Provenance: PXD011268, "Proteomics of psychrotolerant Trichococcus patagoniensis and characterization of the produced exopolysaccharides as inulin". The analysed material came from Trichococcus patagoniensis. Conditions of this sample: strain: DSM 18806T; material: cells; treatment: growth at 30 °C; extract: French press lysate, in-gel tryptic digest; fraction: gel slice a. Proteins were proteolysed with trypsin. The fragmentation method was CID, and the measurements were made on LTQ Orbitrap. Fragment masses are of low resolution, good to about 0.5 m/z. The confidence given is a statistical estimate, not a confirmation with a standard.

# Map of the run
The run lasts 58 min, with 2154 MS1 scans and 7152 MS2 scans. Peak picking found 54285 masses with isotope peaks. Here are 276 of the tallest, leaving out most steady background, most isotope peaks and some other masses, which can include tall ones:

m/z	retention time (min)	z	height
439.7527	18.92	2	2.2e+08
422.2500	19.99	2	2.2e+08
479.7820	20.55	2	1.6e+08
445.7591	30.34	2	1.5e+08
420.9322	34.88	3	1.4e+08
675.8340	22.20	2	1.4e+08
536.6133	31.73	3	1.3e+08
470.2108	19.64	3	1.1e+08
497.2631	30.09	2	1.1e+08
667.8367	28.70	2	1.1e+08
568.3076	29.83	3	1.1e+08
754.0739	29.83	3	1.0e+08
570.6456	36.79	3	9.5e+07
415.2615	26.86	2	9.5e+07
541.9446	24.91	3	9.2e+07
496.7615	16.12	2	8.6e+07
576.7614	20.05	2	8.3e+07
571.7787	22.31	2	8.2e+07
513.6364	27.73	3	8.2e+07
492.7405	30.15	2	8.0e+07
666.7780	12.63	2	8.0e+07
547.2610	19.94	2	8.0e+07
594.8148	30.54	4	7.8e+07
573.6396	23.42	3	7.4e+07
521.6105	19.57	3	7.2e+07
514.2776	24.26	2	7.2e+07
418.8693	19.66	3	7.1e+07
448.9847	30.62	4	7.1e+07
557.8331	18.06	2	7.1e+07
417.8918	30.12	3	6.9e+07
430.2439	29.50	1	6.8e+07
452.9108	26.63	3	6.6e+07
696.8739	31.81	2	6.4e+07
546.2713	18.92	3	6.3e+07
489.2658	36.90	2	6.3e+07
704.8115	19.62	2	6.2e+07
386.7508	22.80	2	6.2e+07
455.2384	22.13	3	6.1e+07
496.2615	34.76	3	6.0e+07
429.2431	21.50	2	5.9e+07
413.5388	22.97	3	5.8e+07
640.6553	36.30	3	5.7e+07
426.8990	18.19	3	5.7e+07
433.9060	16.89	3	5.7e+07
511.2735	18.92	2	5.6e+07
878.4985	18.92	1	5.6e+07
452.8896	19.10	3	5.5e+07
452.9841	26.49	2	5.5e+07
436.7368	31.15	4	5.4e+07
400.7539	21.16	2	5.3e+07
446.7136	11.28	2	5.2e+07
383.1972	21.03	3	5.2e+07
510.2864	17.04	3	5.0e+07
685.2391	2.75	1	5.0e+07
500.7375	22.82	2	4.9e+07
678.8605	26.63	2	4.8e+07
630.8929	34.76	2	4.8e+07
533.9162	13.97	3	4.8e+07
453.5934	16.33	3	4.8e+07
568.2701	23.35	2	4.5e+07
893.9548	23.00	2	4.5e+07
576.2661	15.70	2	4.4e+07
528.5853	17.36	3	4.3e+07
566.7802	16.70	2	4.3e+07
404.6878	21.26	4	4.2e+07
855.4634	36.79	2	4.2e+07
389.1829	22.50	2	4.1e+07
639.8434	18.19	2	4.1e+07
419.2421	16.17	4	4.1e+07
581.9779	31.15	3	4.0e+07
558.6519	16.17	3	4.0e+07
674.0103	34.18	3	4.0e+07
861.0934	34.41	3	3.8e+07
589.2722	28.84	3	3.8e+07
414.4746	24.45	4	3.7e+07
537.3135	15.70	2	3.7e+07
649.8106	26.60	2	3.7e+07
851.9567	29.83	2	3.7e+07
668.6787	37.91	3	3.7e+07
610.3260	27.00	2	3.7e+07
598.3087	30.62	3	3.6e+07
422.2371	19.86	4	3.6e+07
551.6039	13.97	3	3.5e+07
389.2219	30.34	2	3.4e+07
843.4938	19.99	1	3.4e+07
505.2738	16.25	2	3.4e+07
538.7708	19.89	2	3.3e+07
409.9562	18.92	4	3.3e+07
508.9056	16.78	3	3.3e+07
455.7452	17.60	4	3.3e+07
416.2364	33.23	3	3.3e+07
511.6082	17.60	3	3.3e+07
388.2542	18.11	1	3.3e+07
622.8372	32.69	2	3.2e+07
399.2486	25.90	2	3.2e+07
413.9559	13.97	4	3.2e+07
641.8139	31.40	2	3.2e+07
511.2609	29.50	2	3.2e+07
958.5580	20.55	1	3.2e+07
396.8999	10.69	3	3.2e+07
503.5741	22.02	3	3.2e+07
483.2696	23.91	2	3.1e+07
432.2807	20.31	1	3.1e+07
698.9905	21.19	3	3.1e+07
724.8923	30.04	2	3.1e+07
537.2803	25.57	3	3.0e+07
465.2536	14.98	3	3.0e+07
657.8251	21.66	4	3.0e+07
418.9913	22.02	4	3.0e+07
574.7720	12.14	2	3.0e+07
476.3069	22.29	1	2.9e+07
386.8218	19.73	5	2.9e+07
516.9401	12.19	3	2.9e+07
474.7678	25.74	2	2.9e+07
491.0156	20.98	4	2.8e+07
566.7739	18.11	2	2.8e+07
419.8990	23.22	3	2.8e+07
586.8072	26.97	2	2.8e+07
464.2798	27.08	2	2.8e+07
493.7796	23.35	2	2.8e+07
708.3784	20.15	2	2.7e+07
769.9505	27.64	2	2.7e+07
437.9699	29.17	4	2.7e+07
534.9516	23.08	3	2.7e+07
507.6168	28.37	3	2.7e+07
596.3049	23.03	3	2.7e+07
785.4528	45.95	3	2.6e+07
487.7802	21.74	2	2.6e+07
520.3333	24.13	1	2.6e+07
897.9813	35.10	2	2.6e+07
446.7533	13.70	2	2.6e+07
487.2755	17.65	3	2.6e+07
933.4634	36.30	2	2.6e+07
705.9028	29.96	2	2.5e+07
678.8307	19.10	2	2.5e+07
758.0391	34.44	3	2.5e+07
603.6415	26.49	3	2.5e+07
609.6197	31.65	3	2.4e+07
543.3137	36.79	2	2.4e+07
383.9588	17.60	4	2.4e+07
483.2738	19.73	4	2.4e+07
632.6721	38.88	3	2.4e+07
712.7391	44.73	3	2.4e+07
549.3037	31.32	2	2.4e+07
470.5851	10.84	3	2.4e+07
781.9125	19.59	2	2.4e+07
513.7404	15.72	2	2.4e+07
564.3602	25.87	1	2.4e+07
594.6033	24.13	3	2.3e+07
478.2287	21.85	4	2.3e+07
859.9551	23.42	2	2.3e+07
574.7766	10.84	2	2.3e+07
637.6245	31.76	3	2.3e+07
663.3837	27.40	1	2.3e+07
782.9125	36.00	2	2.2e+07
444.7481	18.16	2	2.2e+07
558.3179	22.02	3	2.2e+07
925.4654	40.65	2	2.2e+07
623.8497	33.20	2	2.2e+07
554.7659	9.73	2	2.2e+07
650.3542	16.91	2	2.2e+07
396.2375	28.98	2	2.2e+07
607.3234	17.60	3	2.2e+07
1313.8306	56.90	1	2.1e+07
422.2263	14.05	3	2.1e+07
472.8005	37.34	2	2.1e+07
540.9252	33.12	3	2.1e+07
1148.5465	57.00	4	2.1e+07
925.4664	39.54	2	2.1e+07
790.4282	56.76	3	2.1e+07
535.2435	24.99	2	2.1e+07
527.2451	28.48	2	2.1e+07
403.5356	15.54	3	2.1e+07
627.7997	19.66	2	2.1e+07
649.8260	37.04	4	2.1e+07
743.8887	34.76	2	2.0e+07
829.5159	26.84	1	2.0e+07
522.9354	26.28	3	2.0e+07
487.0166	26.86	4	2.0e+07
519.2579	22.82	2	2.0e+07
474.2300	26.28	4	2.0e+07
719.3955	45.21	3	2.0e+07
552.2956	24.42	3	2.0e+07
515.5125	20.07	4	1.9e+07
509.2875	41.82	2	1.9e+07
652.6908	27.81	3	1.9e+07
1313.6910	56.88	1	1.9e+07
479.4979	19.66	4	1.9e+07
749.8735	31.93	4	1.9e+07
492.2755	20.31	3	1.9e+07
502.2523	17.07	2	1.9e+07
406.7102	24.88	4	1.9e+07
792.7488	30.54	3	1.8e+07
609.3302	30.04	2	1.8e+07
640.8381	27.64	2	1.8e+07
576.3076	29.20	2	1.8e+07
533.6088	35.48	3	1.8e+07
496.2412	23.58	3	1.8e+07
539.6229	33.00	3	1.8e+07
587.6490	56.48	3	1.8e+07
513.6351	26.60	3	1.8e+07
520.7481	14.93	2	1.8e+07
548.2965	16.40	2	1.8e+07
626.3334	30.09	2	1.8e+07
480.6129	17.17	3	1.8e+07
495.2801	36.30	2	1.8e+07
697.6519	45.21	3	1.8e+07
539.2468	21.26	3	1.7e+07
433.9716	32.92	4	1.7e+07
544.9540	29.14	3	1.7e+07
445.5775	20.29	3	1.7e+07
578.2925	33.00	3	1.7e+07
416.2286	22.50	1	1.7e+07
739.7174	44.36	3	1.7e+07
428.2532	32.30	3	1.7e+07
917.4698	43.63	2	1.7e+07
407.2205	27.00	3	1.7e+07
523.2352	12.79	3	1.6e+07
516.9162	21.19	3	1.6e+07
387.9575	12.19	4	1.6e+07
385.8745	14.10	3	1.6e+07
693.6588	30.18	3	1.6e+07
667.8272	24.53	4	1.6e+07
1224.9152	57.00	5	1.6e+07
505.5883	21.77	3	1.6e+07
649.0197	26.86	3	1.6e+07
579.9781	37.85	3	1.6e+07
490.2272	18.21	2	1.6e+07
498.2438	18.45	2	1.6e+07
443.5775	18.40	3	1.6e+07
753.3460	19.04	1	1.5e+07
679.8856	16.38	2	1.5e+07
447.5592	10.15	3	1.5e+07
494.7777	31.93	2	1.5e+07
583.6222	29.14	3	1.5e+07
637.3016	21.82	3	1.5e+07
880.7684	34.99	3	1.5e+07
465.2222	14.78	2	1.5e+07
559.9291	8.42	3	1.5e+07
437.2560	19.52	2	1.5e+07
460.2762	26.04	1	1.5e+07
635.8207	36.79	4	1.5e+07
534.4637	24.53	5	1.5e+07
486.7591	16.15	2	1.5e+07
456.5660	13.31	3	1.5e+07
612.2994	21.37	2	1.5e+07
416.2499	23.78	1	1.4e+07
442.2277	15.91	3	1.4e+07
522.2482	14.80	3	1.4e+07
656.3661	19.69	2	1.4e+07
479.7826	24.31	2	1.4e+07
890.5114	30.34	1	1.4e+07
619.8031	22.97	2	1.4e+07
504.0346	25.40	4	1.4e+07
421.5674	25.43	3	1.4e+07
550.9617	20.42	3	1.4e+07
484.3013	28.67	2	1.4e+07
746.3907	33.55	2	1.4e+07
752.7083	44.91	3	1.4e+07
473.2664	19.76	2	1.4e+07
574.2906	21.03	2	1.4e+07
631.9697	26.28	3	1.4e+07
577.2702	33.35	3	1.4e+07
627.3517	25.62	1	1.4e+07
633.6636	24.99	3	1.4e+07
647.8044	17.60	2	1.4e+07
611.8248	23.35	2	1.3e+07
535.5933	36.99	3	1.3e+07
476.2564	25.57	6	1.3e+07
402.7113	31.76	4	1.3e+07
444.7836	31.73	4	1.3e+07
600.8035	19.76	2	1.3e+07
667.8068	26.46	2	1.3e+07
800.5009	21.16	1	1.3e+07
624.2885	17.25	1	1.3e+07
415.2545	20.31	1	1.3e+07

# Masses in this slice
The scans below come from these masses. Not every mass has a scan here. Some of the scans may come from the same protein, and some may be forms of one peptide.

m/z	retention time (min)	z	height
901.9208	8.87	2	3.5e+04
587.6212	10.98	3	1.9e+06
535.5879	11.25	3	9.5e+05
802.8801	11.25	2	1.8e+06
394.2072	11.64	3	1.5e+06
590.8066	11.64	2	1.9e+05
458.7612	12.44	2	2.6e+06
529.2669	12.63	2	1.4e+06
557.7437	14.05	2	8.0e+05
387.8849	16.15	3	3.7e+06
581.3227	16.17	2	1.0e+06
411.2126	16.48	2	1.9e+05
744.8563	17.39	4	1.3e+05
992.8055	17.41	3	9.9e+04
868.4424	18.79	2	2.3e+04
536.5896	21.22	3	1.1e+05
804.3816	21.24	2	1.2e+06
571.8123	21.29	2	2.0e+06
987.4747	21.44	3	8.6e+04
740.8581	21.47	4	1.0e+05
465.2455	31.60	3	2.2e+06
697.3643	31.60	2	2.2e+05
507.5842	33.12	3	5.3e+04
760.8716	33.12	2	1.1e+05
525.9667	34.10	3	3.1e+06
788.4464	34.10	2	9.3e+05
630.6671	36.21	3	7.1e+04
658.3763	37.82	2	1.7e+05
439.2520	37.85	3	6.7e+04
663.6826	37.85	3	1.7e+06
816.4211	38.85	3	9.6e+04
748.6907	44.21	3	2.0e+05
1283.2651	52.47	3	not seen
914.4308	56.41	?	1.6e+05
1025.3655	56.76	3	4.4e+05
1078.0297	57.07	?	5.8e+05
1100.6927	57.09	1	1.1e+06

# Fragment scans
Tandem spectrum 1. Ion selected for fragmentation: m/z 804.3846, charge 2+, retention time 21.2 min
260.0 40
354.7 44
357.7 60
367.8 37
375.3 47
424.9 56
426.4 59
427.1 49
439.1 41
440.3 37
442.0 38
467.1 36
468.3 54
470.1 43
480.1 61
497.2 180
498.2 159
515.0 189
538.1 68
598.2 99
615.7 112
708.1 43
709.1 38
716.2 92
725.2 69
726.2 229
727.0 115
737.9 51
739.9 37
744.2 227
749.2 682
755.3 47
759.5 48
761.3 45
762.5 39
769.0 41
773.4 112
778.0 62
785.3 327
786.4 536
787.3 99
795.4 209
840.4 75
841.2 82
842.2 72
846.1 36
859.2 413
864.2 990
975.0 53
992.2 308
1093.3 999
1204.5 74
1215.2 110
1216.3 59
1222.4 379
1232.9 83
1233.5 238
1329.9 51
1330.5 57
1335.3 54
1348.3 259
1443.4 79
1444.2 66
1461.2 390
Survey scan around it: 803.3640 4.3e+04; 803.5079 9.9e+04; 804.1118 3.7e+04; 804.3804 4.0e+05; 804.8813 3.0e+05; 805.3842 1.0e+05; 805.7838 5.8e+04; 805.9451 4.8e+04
Likeliest peptide: GTNLETQDPNYDIK
Chance of being right: 99%
Protein: Ribonucleoside-triphosphate reductase class III catalytic subunit (C8U37_11194, A0A2T5IJN1)
Assignments:
m/z 260.0: y2
m/z 497.2: b5-18 or y8^2
m/z 515.0: b5
m/z 538.1: y4
m/z 598.2: b6-18
m/z 716.2: y12-18^2 or a7
m/z 725.2: y12^2
m/z 726.2: b7-18
m/z 744.2: b7
m/z 749.2: y6
m/z 795.4: precursor-18^2
m/z 841.2: b8-18
m/z 859.2: b8
m/z 864.2: y7
m/z 992.2: y8
m/z 1093.3: y9
m/z 1204.5: y10-18
m/z 1222.4: y10
m/z 1233.5: b11
m/z 1335.3: y11
m/z 1348.3: b12
m/z 1443.4: b13-18
m/z 1444.2: b13-18 isotope

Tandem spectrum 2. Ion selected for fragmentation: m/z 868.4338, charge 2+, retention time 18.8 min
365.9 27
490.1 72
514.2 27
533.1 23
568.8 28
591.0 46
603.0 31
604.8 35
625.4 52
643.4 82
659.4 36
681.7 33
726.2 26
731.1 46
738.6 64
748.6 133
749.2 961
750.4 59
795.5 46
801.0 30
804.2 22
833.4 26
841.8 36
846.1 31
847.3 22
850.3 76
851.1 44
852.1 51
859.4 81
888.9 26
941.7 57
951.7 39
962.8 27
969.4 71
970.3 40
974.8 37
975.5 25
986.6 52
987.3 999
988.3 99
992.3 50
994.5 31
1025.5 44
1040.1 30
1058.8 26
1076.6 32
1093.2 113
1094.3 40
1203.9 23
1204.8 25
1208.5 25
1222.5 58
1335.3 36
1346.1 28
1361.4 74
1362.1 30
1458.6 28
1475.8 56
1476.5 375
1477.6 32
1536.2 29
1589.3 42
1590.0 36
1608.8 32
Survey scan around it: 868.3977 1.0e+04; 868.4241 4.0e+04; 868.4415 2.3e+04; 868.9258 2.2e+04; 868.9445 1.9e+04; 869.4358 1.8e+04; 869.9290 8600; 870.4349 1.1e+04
Relative to scan 1, the neutral mass is about 128.10 Da heavier. Shared peaks include that scan's y6, y8, y9 and y10. Moved by the same mass: scan 1's b5 to 643.4 (b6 here), b8 to 987.3 (b9 here), b11 to 1361.4 (b12 here), b12 to 1476.5 (b13 here).
Likeliest peptide: KGTNLETQDPNYDIK
Chance of being right: 99%
Protein: Ribonucleoside-triphosphate reductase class III catalytic subunit (C8U37_11194, A0A2T5IJN1)
Assignments:
m/z 514.2: b5
m/z 643.4: b6
m/z 726.2: b7-18
m/z 731.1: y6-18
m/z 749.2: y6
m/z 750.4: y6 isotope
m/z 804.2: y14^2
m/z 847.3: y7-17
m/z 859.4: precursor-18^2
m/z 969.4: b9-18
m/z 987.3: b9
m/z 988.3: b9 isotope
m/z 992.3: y8
m/z 1093.2: y9
m/z 1094.3: y9 isotope
m/z 1222.5: y10
m/z 1361.4: b12
m/z 1458.6: b13-18
m/z 1476.5: b13
m/z 1477.6: b13 isotope

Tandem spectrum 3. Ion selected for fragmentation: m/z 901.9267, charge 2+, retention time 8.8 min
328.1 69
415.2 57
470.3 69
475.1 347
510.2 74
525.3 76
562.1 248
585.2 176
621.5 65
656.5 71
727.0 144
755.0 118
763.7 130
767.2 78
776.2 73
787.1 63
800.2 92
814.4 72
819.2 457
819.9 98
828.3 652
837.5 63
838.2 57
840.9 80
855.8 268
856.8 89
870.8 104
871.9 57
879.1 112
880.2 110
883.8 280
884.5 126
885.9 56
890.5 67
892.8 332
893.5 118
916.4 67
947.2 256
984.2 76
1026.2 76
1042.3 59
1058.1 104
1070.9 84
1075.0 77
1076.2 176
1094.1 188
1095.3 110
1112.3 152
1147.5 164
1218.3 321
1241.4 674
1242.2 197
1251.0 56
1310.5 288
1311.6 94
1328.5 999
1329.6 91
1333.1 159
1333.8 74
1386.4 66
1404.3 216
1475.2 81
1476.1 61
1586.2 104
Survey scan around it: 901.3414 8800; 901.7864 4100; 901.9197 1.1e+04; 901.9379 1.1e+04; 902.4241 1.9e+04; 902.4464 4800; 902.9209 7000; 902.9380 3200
Likeliest peptide: AKQAADAAEKQESPTEE
Chance of being right: 99%
Protein: Protein translocase subunit SecA (secA, A0A2T5IMH3)
Assignments:
m/z 328.1: b3
m/z 470.3: b5
m/z 475.1: y4
m/z 562.1: y5
m/z 585.2: b6
m/z 727.0: b8
m/z 763.7: b15^2
m/z 819.2: y7
m/z 828.3: b16^2
m/z 892.8: precursor-18^2
m/z 893.5: precursor-17^2
m/z 947.2: y8
m/z 984.2: b10
m/z 1076.2: y9
m/z 1112.3: b11
m/z 1147.5: y10
m/z 1218.3: y11
m/z 1241.4: b12
m/z 1242.2: b12 isotope
m/z 1310.5: b13-18
m/z 1311.6: b13-18 isotope
m/z 1328.5: b13
m/z 1329.6: b13 isotope
m/z 1333.1: y12
m/z 1386.4: y13-18
m/z 1404.3: y13
m/z 1475.2: y14
m/z 1476.1: y14 isotope

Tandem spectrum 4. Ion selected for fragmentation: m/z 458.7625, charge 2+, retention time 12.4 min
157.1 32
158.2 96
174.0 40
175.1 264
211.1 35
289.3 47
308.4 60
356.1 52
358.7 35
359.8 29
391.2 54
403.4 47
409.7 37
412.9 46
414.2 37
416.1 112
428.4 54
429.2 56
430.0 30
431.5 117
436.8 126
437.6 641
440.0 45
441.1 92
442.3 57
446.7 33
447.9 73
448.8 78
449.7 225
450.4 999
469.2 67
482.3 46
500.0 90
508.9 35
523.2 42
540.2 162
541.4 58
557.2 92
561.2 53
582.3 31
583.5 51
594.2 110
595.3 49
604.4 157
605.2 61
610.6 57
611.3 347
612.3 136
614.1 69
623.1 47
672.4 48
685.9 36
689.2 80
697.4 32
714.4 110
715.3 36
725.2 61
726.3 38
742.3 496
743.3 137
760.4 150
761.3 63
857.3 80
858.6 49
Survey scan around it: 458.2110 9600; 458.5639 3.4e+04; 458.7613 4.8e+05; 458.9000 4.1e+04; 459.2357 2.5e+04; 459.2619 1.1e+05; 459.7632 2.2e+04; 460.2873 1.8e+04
Likeliest peptide: RAQIAAMR
Chance of being right: 99%
Protein: Protein translocase subunit SecA (secA, A0A2T5IMH3)
Assignments:
m/z 157.1: y1-18
m/z 175.1: y1
m/z 211.1: b2-17
m/z 356.1: b3
m/z 441.1: a4
m/z 449.7: precursor-18^2
m/z 469.2: b4
m/z 523.2: b5-17
m/z 540.2: b5
m/z 541.4: b5 isotope
m/z 561.2: y5
m/z 594.2: b6-17
m/z 595.3: b6-17 isotope
m/z 611.3: b6
m/z 612.3: b6 isotope
m/z 689.2: y6
m/z 714.4: a7
m/z 725.2: b7-17
m/z 742.3: b7
m/z 743.3: b7 isotope
m/z 760.4: y7
m/z 761.3: y7 isotope

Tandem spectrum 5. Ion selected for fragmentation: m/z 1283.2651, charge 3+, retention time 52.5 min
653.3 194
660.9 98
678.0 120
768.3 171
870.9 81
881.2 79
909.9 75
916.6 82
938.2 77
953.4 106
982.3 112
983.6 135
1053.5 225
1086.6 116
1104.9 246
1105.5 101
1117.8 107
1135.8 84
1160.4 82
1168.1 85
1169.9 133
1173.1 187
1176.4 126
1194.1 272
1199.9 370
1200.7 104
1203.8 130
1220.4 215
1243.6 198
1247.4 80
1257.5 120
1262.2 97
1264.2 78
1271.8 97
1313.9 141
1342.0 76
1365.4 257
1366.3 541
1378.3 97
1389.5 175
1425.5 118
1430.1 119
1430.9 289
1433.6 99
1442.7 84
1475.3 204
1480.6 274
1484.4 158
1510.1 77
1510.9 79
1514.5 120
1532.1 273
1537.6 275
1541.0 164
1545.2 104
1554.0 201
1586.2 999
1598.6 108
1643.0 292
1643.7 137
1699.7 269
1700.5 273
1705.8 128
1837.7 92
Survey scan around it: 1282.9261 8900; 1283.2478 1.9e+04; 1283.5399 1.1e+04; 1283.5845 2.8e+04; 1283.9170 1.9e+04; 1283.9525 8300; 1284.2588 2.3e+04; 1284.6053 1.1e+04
Likeliest peptide: SYAQNNPLTEYQTEGYDRFQEM(+15.99)IATIDYDVTR
Chance of being right: 90%
Protein: Protein translocase subunit SecA (secA, A0A2T5IMH3)
Assignments:
m/z 653.3: y5
m/z 768.3: y6
m/z 982.3: y8
m/z 1053.5: y9
m/z 1104.9: y18^2
m/z 1169.9: y19^2
m/z 1176.4: y29^3
m/z 1199.9: y30^3
m/z 1203.8: b20^2
m/z 1220.4: y20^2
m/z 1313.9: y11
m/z 1342.0: b22^2
m/z 1430.1: y23^2
m/z 1433.6: b24^2
m/z 1442.7: y12
m/z 1475.3: b25-18^2
m/z 1480.6: y24^2
m/z 1484.4: b25^2
m/z 1510.9: b13
m/z 1537.6: y25^2
m/z 1541.0: b26^2
m/z 1586.2: y26^2
m/z 1598.6: b27^2
m/z 1643.0: y27^2
m/z 1699.7: y28^2 or y14-18
m/z 1837.7: b31^2

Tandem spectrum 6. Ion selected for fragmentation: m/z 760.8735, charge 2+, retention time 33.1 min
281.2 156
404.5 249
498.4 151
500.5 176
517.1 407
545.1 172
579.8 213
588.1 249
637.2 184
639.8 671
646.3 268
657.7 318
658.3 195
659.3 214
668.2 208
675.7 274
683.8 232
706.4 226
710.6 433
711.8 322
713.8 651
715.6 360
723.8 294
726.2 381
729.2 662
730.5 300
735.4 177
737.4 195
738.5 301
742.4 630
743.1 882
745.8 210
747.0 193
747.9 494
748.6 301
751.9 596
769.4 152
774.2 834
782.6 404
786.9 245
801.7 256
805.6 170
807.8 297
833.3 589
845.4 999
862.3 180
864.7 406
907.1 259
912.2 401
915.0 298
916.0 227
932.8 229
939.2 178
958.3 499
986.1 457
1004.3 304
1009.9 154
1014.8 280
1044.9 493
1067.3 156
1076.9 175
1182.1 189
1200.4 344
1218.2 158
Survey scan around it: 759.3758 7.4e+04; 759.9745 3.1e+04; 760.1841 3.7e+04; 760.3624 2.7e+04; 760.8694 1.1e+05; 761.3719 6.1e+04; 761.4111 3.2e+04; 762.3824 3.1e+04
Likeliest peptide: ETMNSIADAALTGAR
Chance of being right: 99%
Protein: DhaL domain-containing protein (C8U37_1079, A0A2T5ILD7)
Assignments:
m/z 517.1: y5
m/z 545.1: b5-18
m/z 588.1: y6
m/z 659.3: y7
m/z 729.2: b7-18
m/z 751.9: precursor-18^2
m/z 774.2: y8
m/z 845.4: y9
m/z 862.3: b8
m/z 958.3: y10
m/z 1004.3: b10
m/z 1200.4: b12-18

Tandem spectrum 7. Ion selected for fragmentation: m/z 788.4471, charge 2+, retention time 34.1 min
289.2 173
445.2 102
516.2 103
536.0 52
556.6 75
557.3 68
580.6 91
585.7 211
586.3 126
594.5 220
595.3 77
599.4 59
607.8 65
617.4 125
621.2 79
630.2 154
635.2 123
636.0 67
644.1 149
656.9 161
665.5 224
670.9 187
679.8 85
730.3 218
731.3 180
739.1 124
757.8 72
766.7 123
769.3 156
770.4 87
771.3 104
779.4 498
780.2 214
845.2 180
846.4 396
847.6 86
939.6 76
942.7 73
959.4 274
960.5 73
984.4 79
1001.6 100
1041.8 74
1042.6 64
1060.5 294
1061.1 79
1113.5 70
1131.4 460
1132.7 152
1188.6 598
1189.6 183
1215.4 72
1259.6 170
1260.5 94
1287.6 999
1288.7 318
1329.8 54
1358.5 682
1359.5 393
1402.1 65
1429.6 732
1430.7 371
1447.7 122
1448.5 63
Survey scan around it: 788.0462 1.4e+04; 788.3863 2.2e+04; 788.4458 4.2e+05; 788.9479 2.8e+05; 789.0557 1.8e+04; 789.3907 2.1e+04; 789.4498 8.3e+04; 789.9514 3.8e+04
Likeliest peptide: VFNTIRDLTAGVAAK
Chance of being right: 99%
Protein: Ribonucleoside-triphosphate reductase class III catalytic subunit (C8U37_11194, A0A2T5IJN1)
Assignments:
m/z 289.2: y3
m/z 445.2: y5
m/z 516.2: y6
m/z 557.3: b5-18
m/z 617.4: y7
m/z 665.5: y13^2
m/z 679.8: b13^2
m/z 730.3: y8
m/z 739.1: y14^2
m/z 779.4: precursor-18^2
m/z 845.2: y9
m/z 846.4: b7
m/z 847.6: b7 isotope
m/z 959.4: b8
m/z 960.5: b8 isotope
m/z 984.4: y10-17
m/z 1001.6: y10
m/z 1060.5: b9
m/z 1113.5: b10-18
m/z 1131.4: b10
m/z 1188.6: b11
m/z 1189.6: b11 isotope
m/z 1215.4: y12
m/z 1259.6: a12
m/z 1287.6: b12
m/z 1288.7: b12 isotope
m/z 1329.8: y13
m/z 1358.5: b13
m/z 1359.5: b13 isotope
m/z 1429.6: b14
m/z 1430.7: b14 isotope

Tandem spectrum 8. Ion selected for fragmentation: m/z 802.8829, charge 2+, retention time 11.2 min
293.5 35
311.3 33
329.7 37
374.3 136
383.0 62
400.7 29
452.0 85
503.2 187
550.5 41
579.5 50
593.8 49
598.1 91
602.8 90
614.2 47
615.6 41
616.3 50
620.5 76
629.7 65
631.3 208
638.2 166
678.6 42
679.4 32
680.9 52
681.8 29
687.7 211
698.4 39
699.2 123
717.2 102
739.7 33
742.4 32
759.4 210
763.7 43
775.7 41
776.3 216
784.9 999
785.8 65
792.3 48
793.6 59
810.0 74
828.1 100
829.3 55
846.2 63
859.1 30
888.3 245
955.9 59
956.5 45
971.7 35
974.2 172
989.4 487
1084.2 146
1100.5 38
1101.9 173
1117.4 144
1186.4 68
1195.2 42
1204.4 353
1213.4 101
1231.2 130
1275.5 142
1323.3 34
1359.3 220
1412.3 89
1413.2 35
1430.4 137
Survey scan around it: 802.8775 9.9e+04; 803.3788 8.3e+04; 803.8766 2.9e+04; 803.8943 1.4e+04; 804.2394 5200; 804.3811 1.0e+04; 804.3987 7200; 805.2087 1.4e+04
Likeliest peptide: ETVASQTEQQEQAR
Chance of being right: 99%
Protein: Protein translocase subunit SecA (secA, A0A2T5IMH3)
Assignments:
m/z 374.3: y3
m/z 383.0: b4-18
m/z 503.2: y4
m/z 598.1: b6-18
m/z 602.8: y10^2
m/z 614.2: y5-17
m/z 616.3: b6
m/z 631.3: y5
m/z 638.2: y11^2
m/z 687.7: y12^2
m/z 699.2: b7-18
m/z 717.2: b7
m/z 742.4: y6-17
m/z 759.4: y6
m/z 828.1: b8-18
m/z 829.3: b8-17
m/z 846.2: b8
m/z 888.3: y7
m/z 974.2: b9
m/z 989.4: y8
m/z 1100.5: y9-17
m/z 1117.4: y9
m/z 1186.4: y10-18
m/z 1204.4: y10
m/z 1213.4: b11-18
m/z 1275.5: y11
m/z 1359.3: b12
m/z 1430.4: b13

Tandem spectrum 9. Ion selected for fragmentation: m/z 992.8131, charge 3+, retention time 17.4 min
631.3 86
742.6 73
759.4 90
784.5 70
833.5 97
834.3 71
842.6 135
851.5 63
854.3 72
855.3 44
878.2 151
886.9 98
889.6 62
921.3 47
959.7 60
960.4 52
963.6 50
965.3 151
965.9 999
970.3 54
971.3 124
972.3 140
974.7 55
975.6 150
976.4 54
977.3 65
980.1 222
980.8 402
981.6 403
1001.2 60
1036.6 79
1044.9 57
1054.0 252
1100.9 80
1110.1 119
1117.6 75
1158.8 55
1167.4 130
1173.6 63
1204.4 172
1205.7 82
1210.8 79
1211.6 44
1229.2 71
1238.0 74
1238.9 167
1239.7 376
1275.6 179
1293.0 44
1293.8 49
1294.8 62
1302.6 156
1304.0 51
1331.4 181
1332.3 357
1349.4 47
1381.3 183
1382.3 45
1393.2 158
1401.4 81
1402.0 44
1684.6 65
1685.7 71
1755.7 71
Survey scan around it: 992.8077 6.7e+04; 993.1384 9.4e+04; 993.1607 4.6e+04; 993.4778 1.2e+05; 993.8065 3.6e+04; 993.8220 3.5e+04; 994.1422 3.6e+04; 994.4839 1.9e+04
Relative to scan 8, the neutral mass is about 1371.67 Da heavier. The peaks in common include scan 8's y5, y6, y9, y10 and y11.
Likeliest peptide: QSVGQGSNIM(+15.99)PTRETVASQTEQQEQAR
Chance of being right: 99%
Protein: Protein translocase subunit SecA (secA, A0A2T5IMH3)
Assignments:
m/z 631.3: y5
m/z 759.4: y6
m/z 842.6: b16-18^2
m/z 851.5: b16^2
m/z 854.3: b9-17
m/z 855.3: b9-17 isotope
m/z 878.2: b17-18^2
m/z 886.9: b17^2
m/z 980.1: y17^2
m/z 1117.6: y9
m/z 1167.4: y20^2
m/z 1173.6: b22^2
m/z 1204.4: y10
m/z 1210.8: y21^2
m/z 1238.9: y22^2
m/z 1275.6: y11
m/z 1302.6: b24^2
m/z 1331.4: y24^2
m/z 1381.3: y25^2

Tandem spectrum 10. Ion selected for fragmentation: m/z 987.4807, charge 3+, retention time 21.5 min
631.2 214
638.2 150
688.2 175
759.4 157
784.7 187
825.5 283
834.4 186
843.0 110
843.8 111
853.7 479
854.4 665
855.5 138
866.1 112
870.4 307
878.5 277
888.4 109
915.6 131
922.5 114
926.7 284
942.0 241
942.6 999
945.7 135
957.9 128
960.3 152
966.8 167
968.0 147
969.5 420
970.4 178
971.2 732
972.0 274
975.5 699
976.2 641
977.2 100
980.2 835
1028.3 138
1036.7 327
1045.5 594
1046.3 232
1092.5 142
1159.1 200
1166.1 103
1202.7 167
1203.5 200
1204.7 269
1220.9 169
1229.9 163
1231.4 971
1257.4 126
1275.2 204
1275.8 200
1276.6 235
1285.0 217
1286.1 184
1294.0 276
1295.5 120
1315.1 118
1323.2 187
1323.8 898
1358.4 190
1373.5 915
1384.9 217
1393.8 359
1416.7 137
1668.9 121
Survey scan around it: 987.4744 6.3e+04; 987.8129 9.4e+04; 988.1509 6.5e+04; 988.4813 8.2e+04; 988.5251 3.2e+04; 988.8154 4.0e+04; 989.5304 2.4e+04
Compared with scan 9, the neutral mass is about 16.00 Da lighter. Recurring here: that scan's y5, y6, y10, y11 and y17^2. Shifted by that mass, divided by the ion's charge: scan 9's b16^2 to 843.8, y20^2 to 1159.1, y21^2 to 1202.7, y24^2 to 1323.8, y25^2 to 1373.5.
Likeliest peptide: QSVGQGSNIMPTRETVASQTEQQEQAR
Chance of being right: 99%
Protein: Protein translocase subunit SecA (secA, A0A2T5IMH3)
Assignments:
m/z 631.2: y5
m/z 759.4: y6
m/z 834.4: b16-18^2
m/z 843.8: b16^2
m/z 854.4: b9-17
m/z 855.5: b9-17 isotope
m/z 888.4: y7
m/z 922.5: b18^2 or y16-18^2
m/z 980.2: y17^2
m/z 1036.7: y18-18^2 or b20^2
m/z 1045.5: y18^2
m/z 1159.1: y20^2
m/z 1202.7: y21^2
m/z 1204.7: y10
m/z 1229.9: b23^2
m/z 1231.4: y22^2
m/z 1275.8: y11
m/z 1294.0: b24^2
m/z 1295.5: y23^2
m/z 1323.8: y24^2
m/z 1358.4: b25^2
m/z 1373.5: y25^2
m/z 1393.8: b26^2
m/z 1416.7: y26^2

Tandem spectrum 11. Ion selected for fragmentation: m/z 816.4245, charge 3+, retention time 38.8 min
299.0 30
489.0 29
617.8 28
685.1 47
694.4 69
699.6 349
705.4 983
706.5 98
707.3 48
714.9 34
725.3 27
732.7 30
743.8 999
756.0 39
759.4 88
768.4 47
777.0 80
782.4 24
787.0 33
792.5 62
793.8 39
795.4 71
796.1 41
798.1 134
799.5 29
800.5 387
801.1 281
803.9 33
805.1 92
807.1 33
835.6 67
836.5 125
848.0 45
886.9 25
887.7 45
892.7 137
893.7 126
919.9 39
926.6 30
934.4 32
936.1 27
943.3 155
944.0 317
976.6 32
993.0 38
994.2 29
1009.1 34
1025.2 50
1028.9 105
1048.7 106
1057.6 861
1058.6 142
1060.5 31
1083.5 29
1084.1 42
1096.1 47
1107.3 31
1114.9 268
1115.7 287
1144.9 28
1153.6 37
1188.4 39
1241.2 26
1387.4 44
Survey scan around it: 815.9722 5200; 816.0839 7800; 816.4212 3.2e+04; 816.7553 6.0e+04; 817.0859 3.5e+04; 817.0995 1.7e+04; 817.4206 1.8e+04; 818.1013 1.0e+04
Likeliest peptide: AFDPMTNAPSEVSAAQLKELSLK
Chance of being right: 90%
Protein: Aspartate--tRNA ligase (aspS, A0A2T5IKC0)
Assignments:
m/z 705.4: y20^3
m/z 743.8: y21^3
m/z 759.4: b7-18
m/z 800.5: y15^2
m/z 892.7: y17^2
m/z 944.0: y18^2
m/z 1009.1: y19^2
m/z 1048.7: y20-18^2
m/z 1057.6: y20^2
m/z 1114.9: y21^2

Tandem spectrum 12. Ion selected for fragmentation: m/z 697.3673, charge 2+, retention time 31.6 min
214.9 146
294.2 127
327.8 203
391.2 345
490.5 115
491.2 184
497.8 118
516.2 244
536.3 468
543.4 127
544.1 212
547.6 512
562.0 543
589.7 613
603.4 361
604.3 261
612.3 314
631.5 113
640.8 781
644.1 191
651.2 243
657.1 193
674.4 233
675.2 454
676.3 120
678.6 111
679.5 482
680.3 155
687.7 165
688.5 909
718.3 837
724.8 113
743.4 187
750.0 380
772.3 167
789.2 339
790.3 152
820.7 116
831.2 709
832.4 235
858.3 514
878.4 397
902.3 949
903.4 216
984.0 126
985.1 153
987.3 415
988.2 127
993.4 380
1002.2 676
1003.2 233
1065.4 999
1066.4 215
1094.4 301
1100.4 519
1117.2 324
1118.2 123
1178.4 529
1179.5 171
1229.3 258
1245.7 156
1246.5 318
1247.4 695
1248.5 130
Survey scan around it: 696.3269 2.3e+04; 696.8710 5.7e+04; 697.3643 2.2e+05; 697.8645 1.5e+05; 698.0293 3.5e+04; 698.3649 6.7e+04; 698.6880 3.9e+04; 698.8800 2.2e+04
Likeliest peptide: LGETDKVDELFK
Chance of being right: 99%
Protein: Ribonucleoside-triphosphate reductase class III catalytic subunit (C8U37_11194, A0A2T5IJN1)
Assignments:
m/z 516.2: b5
m/z 536.3: y4
m/z 612.3: y10^2
m/z 640.8: y11^2
m/z 644.1: b6
m/z 651.2: y5
m/z 688.5: precursor-18^2
m/z 858.3: b8
m/z 878.4: y7
m/z 987.3: b9
m/z 988.2: b9 isotope
m/z 993.4: y8
m/z 1094.4: y9
m/z 1100.4: b10
m/z 1247.4: b11
m/z 1248.5: b11 isotope

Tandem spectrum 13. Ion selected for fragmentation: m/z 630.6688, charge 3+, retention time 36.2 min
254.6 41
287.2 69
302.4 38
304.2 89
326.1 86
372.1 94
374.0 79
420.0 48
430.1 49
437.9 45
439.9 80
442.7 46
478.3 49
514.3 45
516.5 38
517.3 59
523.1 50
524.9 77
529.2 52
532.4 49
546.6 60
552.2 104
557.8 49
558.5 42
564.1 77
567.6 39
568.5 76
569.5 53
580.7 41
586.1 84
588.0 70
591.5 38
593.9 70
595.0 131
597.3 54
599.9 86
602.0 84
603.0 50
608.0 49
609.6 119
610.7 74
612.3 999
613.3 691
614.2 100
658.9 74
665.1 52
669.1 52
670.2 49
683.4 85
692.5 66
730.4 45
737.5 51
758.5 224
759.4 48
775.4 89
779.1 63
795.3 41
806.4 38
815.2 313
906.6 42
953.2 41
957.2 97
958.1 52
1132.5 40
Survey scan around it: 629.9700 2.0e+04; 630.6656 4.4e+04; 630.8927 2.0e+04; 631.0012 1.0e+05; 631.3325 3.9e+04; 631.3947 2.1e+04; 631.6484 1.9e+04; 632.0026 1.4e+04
Likeliest peptide: TKEAQLSPEQILEFEK
Chance of being right: 90%
Protein: Protein translocase subunit SecA (secA, A0A2T5IMH3)
Assignments:
m/z 430.1: b4
m/z 552.2: y4
m/z 758.5: b7
m/z 759.4: b7 isotope
m/z 906.6: y7
m/z 1132.5: y9

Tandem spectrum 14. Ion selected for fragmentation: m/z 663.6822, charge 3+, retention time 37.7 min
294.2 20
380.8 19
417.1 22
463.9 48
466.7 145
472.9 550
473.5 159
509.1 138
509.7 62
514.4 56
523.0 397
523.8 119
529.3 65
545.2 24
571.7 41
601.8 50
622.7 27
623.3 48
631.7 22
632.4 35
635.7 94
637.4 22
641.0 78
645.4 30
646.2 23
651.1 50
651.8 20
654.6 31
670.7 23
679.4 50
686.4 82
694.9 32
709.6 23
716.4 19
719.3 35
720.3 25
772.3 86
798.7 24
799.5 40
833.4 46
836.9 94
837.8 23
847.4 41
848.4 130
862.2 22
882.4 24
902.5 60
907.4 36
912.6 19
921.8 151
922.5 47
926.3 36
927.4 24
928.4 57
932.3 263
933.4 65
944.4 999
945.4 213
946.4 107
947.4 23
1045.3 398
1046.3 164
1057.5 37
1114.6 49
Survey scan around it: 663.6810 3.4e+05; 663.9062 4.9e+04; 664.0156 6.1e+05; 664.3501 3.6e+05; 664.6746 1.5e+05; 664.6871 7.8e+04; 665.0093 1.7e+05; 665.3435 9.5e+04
Likeliest peptide: VHQGEFYALPQSPQLFK
Chance of being right: 99%
Protein: Aspartate--tRNA ligase (aspS, A0A2T5IKC0)
Assignments:
m/z 294.2: y2
m/z 466.7: b8^2
m/z 472.9: y8^2
m/z 523.0: b9^2
m/z 529.3: y9^2
m/z 571.7: b10^2
m/z 632.4: y5
m/z 635.7: b11^2
m/z 679.4: b12^2
m/z 719.3: y6
m/z 847.4: y7
m/z 848.4: b15^2
m/z 921.8: b16^2
m/z 932.3: b8
m/z 933.4: b8 isotope
m/z 944.4: y8
m/z 1045.3: b9
m/z 1046.3: b9 isotope
m/z 1057.5: y9

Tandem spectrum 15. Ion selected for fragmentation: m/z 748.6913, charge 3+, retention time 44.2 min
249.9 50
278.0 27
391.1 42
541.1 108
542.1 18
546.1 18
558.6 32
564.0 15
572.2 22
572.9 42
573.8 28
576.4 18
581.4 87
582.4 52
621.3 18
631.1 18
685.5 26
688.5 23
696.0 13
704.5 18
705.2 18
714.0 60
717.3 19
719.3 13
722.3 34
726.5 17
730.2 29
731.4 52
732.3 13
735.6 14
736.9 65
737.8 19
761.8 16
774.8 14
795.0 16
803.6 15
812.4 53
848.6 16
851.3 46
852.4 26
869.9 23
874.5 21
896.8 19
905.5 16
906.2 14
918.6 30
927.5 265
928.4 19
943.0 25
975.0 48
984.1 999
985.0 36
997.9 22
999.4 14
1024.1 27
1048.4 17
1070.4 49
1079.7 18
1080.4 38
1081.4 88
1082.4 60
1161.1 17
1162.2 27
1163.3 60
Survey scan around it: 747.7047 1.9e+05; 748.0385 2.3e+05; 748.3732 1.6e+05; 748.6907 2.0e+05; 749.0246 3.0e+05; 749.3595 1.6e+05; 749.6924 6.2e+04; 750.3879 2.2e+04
Likeliest peptide: NYLDDLHFM(+15.99)DIETPYLTK
Chance of being right: 99%
Protein: Aspartate--tRNA ligase (aspS, A0A2T5IKC0)
Assignments:
m/z 249.9: a2
m/z 278.0: b2
m/z 391.1: b3
m/z 722.3: y6
m/z 851.3: y7
m/z 852.4: y7 isotope
m/z 869.9: y14^2
m/z 927.5: y15^2
m/z 984.1: y16^2

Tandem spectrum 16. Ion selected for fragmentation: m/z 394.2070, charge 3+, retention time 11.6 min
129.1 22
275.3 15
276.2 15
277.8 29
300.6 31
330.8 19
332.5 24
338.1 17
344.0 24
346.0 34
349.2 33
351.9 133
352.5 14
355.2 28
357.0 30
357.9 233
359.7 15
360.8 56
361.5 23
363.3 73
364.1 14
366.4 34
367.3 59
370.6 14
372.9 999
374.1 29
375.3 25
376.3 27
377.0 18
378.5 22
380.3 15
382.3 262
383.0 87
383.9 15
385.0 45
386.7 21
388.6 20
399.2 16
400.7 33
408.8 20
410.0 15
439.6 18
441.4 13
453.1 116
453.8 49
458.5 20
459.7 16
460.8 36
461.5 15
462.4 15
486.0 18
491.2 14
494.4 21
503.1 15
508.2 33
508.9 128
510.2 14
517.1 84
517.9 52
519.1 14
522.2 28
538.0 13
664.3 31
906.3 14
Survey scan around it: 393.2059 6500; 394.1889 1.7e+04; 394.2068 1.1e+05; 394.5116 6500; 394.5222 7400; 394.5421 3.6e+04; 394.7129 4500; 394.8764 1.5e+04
Likeliest peptide: M(+15.99)QKLM(+15.99)EIQK
Chance of being right: 90%
Protein: Protein translocase subunit SecA (secA, A0A2T5IMH3)
Assignments:
m/z 453.1: y7^2
m/z 508.9: b8-18^2 or y8-17^2

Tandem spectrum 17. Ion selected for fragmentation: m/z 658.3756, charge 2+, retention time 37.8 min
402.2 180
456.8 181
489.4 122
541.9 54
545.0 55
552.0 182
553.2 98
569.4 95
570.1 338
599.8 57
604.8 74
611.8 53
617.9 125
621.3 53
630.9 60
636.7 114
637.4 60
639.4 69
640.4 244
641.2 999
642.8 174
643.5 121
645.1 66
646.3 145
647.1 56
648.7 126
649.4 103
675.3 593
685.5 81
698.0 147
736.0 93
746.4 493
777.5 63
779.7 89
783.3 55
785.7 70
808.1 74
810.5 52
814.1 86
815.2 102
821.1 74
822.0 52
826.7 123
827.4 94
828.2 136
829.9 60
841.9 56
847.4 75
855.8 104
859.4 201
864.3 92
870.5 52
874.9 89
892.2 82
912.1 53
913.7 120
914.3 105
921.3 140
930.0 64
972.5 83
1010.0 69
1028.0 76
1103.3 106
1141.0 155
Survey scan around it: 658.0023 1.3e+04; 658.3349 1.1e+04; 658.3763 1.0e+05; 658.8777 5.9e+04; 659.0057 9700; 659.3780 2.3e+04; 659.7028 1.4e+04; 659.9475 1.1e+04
Likeliest peptide: LVMLLAGESNIR
Chance of being right: 99%
Protein: Aspartate--tRNA ligase (aspS, A0A2T5IKC0)
Assignments:
m/z 402.2: y3
m/z 552.0: b5-18 or y10^2
m/z 570.1: b5
m/z 617.9: y5
m/z 641.2: b6
m/z 649.4: precursor-18^2
m/z 675.3: y6
m/z 746.4: y7
m/z 827.4: b8
m/z 859.4: y8
m/z 914.3: b9
m/z 972.5: y9
m/z 1103.3: y10

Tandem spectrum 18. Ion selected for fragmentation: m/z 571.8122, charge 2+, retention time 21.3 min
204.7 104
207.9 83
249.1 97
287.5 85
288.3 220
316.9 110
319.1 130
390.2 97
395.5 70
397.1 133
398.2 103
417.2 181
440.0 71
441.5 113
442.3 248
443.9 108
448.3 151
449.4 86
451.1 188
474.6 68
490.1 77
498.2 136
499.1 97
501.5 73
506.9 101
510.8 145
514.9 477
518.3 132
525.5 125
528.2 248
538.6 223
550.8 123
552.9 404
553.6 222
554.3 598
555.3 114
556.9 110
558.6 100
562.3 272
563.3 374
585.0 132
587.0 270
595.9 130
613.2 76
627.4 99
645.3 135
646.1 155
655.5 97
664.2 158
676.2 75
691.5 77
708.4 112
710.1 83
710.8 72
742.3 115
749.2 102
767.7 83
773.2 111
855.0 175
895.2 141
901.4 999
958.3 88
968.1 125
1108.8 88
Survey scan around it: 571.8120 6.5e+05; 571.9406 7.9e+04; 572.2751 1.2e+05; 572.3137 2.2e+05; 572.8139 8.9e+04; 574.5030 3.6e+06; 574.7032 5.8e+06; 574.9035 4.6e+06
Likeliest peptide: LQQQDIELR
Chance of being right: 99%
Protein: Ribonucleoside-triphosphate reductase class III catalytic subunit (C8U37_11194, A0A2T5IJN1)
Assignments:
m/z 288.3: y2
m/z 417.2: y3
m/z 498.2: b4
m/z 514.9: y8^2
m/z 613.2: b5
m/z 645.3: y5
m/z 708.4: b6-18
m/z 901.4: y7

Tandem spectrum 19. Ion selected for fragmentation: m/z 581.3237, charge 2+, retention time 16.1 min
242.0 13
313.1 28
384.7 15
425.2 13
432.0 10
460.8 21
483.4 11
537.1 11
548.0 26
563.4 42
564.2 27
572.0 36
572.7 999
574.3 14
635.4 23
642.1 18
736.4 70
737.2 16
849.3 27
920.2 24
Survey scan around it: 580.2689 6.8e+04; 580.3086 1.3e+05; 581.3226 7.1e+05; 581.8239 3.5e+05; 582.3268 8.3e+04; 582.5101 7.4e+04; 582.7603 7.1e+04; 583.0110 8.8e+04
Likeliest peptide: QLAITC(+57.02)ATKR
Chance of being right: 90%
Protein: Ribonucleoside-triphosphate reductase class III catalytic subunit (C8U37_11194, A0A2T5IJN1)
Assignments:
m/z 313.1: b3
m/z 460.8: y8^2
m/z 635.4: y5
m/z 736.4: y6
m/z 849.3: y7
m/z 920.2: y8

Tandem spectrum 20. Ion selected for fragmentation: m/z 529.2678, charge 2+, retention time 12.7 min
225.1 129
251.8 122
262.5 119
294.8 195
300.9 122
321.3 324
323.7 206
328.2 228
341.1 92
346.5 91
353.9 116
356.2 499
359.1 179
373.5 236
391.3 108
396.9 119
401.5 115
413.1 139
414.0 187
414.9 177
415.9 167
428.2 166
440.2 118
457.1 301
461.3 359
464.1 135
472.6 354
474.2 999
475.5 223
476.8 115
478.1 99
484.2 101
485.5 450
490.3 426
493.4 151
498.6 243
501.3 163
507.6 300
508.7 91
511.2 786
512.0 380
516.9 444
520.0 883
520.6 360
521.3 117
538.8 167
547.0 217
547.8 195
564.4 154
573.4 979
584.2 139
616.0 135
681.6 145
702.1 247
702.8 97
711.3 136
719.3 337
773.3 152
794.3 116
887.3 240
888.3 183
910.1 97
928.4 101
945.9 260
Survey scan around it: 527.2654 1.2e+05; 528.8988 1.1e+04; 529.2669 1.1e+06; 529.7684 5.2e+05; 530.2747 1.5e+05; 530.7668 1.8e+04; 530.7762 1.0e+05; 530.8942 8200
Likeliest peptide: IGNAEVDSPR
Chance of being right: 99%
Protein: Ribonucleoside-triphosphate reductase class III catalytic subunit (C8U37_11194, A0A2T5IJN1)
Assignments:
m/z 328.2: a4
m/z 356.2: b4
m/z 359.1: y3
m/z 472.6: y9^2
m/z 474.2: y4
m/z 485.5: b5
m/z 520.0: precursor-18^2
m/z 573.4: y5
m/z 584.2: b6
m/z 773.3: y7
m/z 887.3: y8

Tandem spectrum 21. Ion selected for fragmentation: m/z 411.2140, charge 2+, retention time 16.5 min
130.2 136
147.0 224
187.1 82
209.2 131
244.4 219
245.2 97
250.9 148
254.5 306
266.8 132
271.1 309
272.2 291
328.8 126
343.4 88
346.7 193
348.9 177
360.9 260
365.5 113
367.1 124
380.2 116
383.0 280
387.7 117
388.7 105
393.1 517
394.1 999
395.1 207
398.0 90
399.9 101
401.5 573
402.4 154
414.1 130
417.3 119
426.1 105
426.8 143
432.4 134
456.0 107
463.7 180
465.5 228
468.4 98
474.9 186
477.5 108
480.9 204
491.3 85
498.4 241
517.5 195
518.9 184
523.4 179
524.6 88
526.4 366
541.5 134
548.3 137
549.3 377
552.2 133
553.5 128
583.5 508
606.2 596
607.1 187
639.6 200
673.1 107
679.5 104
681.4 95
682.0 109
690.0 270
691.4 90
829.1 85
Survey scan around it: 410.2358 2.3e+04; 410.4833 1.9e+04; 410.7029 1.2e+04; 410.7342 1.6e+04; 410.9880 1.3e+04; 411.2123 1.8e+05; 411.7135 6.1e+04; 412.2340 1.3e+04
Likeliest peptide: no confident match

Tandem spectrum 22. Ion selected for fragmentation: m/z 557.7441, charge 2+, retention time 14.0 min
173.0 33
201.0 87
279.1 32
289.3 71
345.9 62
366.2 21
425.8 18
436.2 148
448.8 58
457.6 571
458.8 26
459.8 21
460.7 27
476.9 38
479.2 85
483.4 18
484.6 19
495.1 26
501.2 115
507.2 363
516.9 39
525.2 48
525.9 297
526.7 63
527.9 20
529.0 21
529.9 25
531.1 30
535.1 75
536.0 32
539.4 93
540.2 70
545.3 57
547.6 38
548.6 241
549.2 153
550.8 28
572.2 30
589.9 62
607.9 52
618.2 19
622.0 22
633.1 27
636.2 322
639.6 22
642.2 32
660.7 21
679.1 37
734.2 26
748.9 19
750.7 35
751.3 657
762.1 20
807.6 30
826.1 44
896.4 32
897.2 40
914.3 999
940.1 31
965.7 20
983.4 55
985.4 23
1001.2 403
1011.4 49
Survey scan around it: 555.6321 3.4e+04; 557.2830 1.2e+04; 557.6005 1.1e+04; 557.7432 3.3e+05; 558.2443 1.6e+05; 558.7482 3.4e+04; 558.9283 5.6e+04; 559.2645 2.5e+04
Likeliest peptide: ISYDEAM(+15.99)NR
Chance of being right: 99%
Protein: Aspartate--tRNA ligase (aspS, A0A2T5IKC0)
Assignments:
m/z 173.0: a2
m/z 201.0: b2
m/z 289.3: y2
m/z 436.2: y3
m/z 457.6: y7^2
m/z 479.2: b4
m/z 501.2: y8^2
m/z 507.2: y4
m/z 548.6: precursor-18^2
m/z 618.2: y5-18
m/z 636.2: y5
m/z 734.2: y6-17
m/z 751.3: y6
m/z 826.1: b7
m/z 896.4: y7-18
m/z 897.2: y7-17
m/z 914.3: y7
m/z 983.4: y8-18
m/z 1001.2: y8

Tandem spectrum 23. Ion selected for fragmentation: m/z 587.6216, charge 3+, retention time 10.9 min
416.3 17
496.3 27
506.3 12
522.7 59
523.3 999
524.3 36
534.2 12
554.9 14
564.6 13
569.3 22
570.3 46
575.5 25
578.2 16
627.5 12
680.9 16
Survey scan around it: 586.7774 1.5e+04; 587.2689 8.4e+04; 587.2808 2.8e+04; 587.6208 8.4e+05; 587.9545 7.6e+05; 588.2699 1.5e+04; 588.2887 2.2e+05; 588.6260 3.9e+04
Likeliest peptide: ETVASQTEQQEQARR
Chance of being right: 60%
Protein: Protein translocase subunit SecA (secA, A0A2T5IMH3), if the peptide is right
Assignments:
m/z 522.7: y8^2

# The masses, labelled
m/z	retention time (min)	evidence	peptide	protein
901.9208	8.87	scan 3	AKQAADAAEKQESPTEE	secA
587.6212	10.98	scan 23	ETVASQTEQQEQARR (uncertain)	secA, if the peptide is right
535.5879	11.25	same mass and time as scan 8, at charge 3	ETVASQTEQQEQAR	secA
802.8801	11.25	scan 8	ETVASQTEQQEQAR	secA
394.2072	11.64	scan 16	M(+15.99)QKLM(+15.99)EIQK	secA
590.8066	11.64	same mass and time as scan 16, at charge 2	M(+15.99)QKLM(+15.99)EIQK	secA
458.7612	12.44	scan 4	RAQIAAMR	secA
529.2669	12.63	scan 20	IGNAEVDSPR	Ribonucleoside-triphosphate reductase class III catalytic subunit (A0A2T5IJN1)
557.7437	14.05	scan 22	ISYDEAM(+15.99)NR	aspS
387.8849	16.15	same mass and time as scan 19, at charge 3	QLAITC(+57.02)ATKR	Ribonucleoside-triphosphate reductase class III catalytic subunit (A0A2T5IJN1)
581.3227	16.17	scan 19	QLAITC(+57.02)ATKR	Ribonucleoside-triphosphate reductase class III catalytic subunit (A0A2T5IJN1)
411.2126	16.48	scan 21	not assigned	-
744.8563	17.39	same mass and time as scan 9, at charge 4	QSVGQGSNIM(+15.99)PTRETVASQTEQQEQAR	secA
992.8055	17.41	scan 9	QSVGQGSNIM(+15.99)PTRETVASQTEQQEQAR	secA
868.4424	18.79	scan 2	KGTNLETQDPNYDIK	Ribonucleoside-triphosphate reductase class III catalytic subunit (A0A2T5IJN1)
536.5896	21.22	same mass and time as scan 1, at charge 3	GTNLETQDPNYDIK	Ribonucleoside-triphosphate reductase class III catalytic subunit (A0A2T5IJN1)
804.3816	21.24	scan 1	GTNLETQDPNYDIK	Ribonucleoside-triphosphate reductase class III catalytic subunit (A0A2T5IJN1)
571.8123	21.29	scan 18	LQQQDIELR	Ribonucleoside-triphosphate reductase class III catalytic subunit (A0A2T5IJN1)
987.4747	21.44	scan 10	QSVGQGSNIMPTRETVASQTEQQEQAR	secA
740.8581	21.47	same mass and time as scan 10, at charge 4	QSVGQGSNIMPTRETVASQTEQQEQAR	secA
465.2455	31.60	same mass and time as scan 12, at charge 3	LGETDKVDELFK	Ribonucleoside-triphosphate reductase class III catalytic subunit (A0A2T5IJN1)
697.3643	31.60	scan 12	LGETDKVDELFK	Ribonucleoside-triphosphate reductase class III catalytic subunit (A0A2T5IJN1)
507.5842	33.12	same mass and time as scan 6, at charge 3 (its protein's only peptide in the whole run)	ETMNSIADAALTGAR	DhaL domain-containing protein (A0A2T5ILD7) (rests on one peptide)
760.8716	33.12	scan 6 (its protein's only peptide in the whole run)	ETMNSIADAALTGAR	DhaL domain-containing protein (A0A2T5ILD7) (rests on one peptide)
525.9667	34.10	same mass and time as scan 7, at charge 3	VFNTIRDLTAGVAAK	Ribonucleoside-triphosphate reductase class III catalytic subunit (A0A2T5IJN1)
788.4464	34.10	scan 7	VFNTIRDLTAGVAAK	Ribonucleoside-triphosphate reductase class III catalytic subunit (A0A2T5IJN1)
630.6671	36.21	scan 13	TKEAQLSPEQILEFEK	secA
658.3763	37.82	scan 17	LVMLLAGESNIR	aspS
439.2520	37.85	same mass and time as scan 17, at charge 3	LVMLLAGESNIR	aspS
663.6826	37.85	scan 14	VHQGEFYALPQSPQLFK	aspS
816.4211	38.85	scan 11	AFDPMTNAPSEVSAAQLKELSLK	aspS
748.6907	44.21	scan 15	NYLDDLHFM(+15.99)DIETPYLTK	aspS
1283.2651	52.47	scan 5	SYAQNNPLTEYQTEGYDRFQEM(+15.99)IATIDYDVTR	secA
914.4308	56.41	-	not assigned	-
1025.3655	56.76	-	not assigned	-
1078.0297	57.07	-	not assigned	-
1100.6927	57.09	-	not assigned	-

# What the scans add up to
- Scans 1, 2, 7, 12, 18, 19 and 20: 7 peptides of Ribonucleoside-triphosphate reductase class III catalytic subunit (C8U37_11194, A0A2T5IJN1). These scans cover residues 120-128, 150-164, 215-224, 363-387 and 497-508 of its 740 residues.
- Scans 3, 4, 5, 8, 9, 10, 13 and 16: 7 peptides of Protein translocase subunit SecA (secA, A0A2T5IMH3). These scans cover residues 700-715, 744-775 and 789-849 of its 849 residues. Scan 23 may belong here too.
- Scans 11, 14, 15, 17 and 22: 5 peptides of Aspartate--tRNA ligase (aspS, A0A2T5IKC0). These scans cover residues 155-172, 187-203, 276-284, 539-550 and 561-583 of its 588 residues.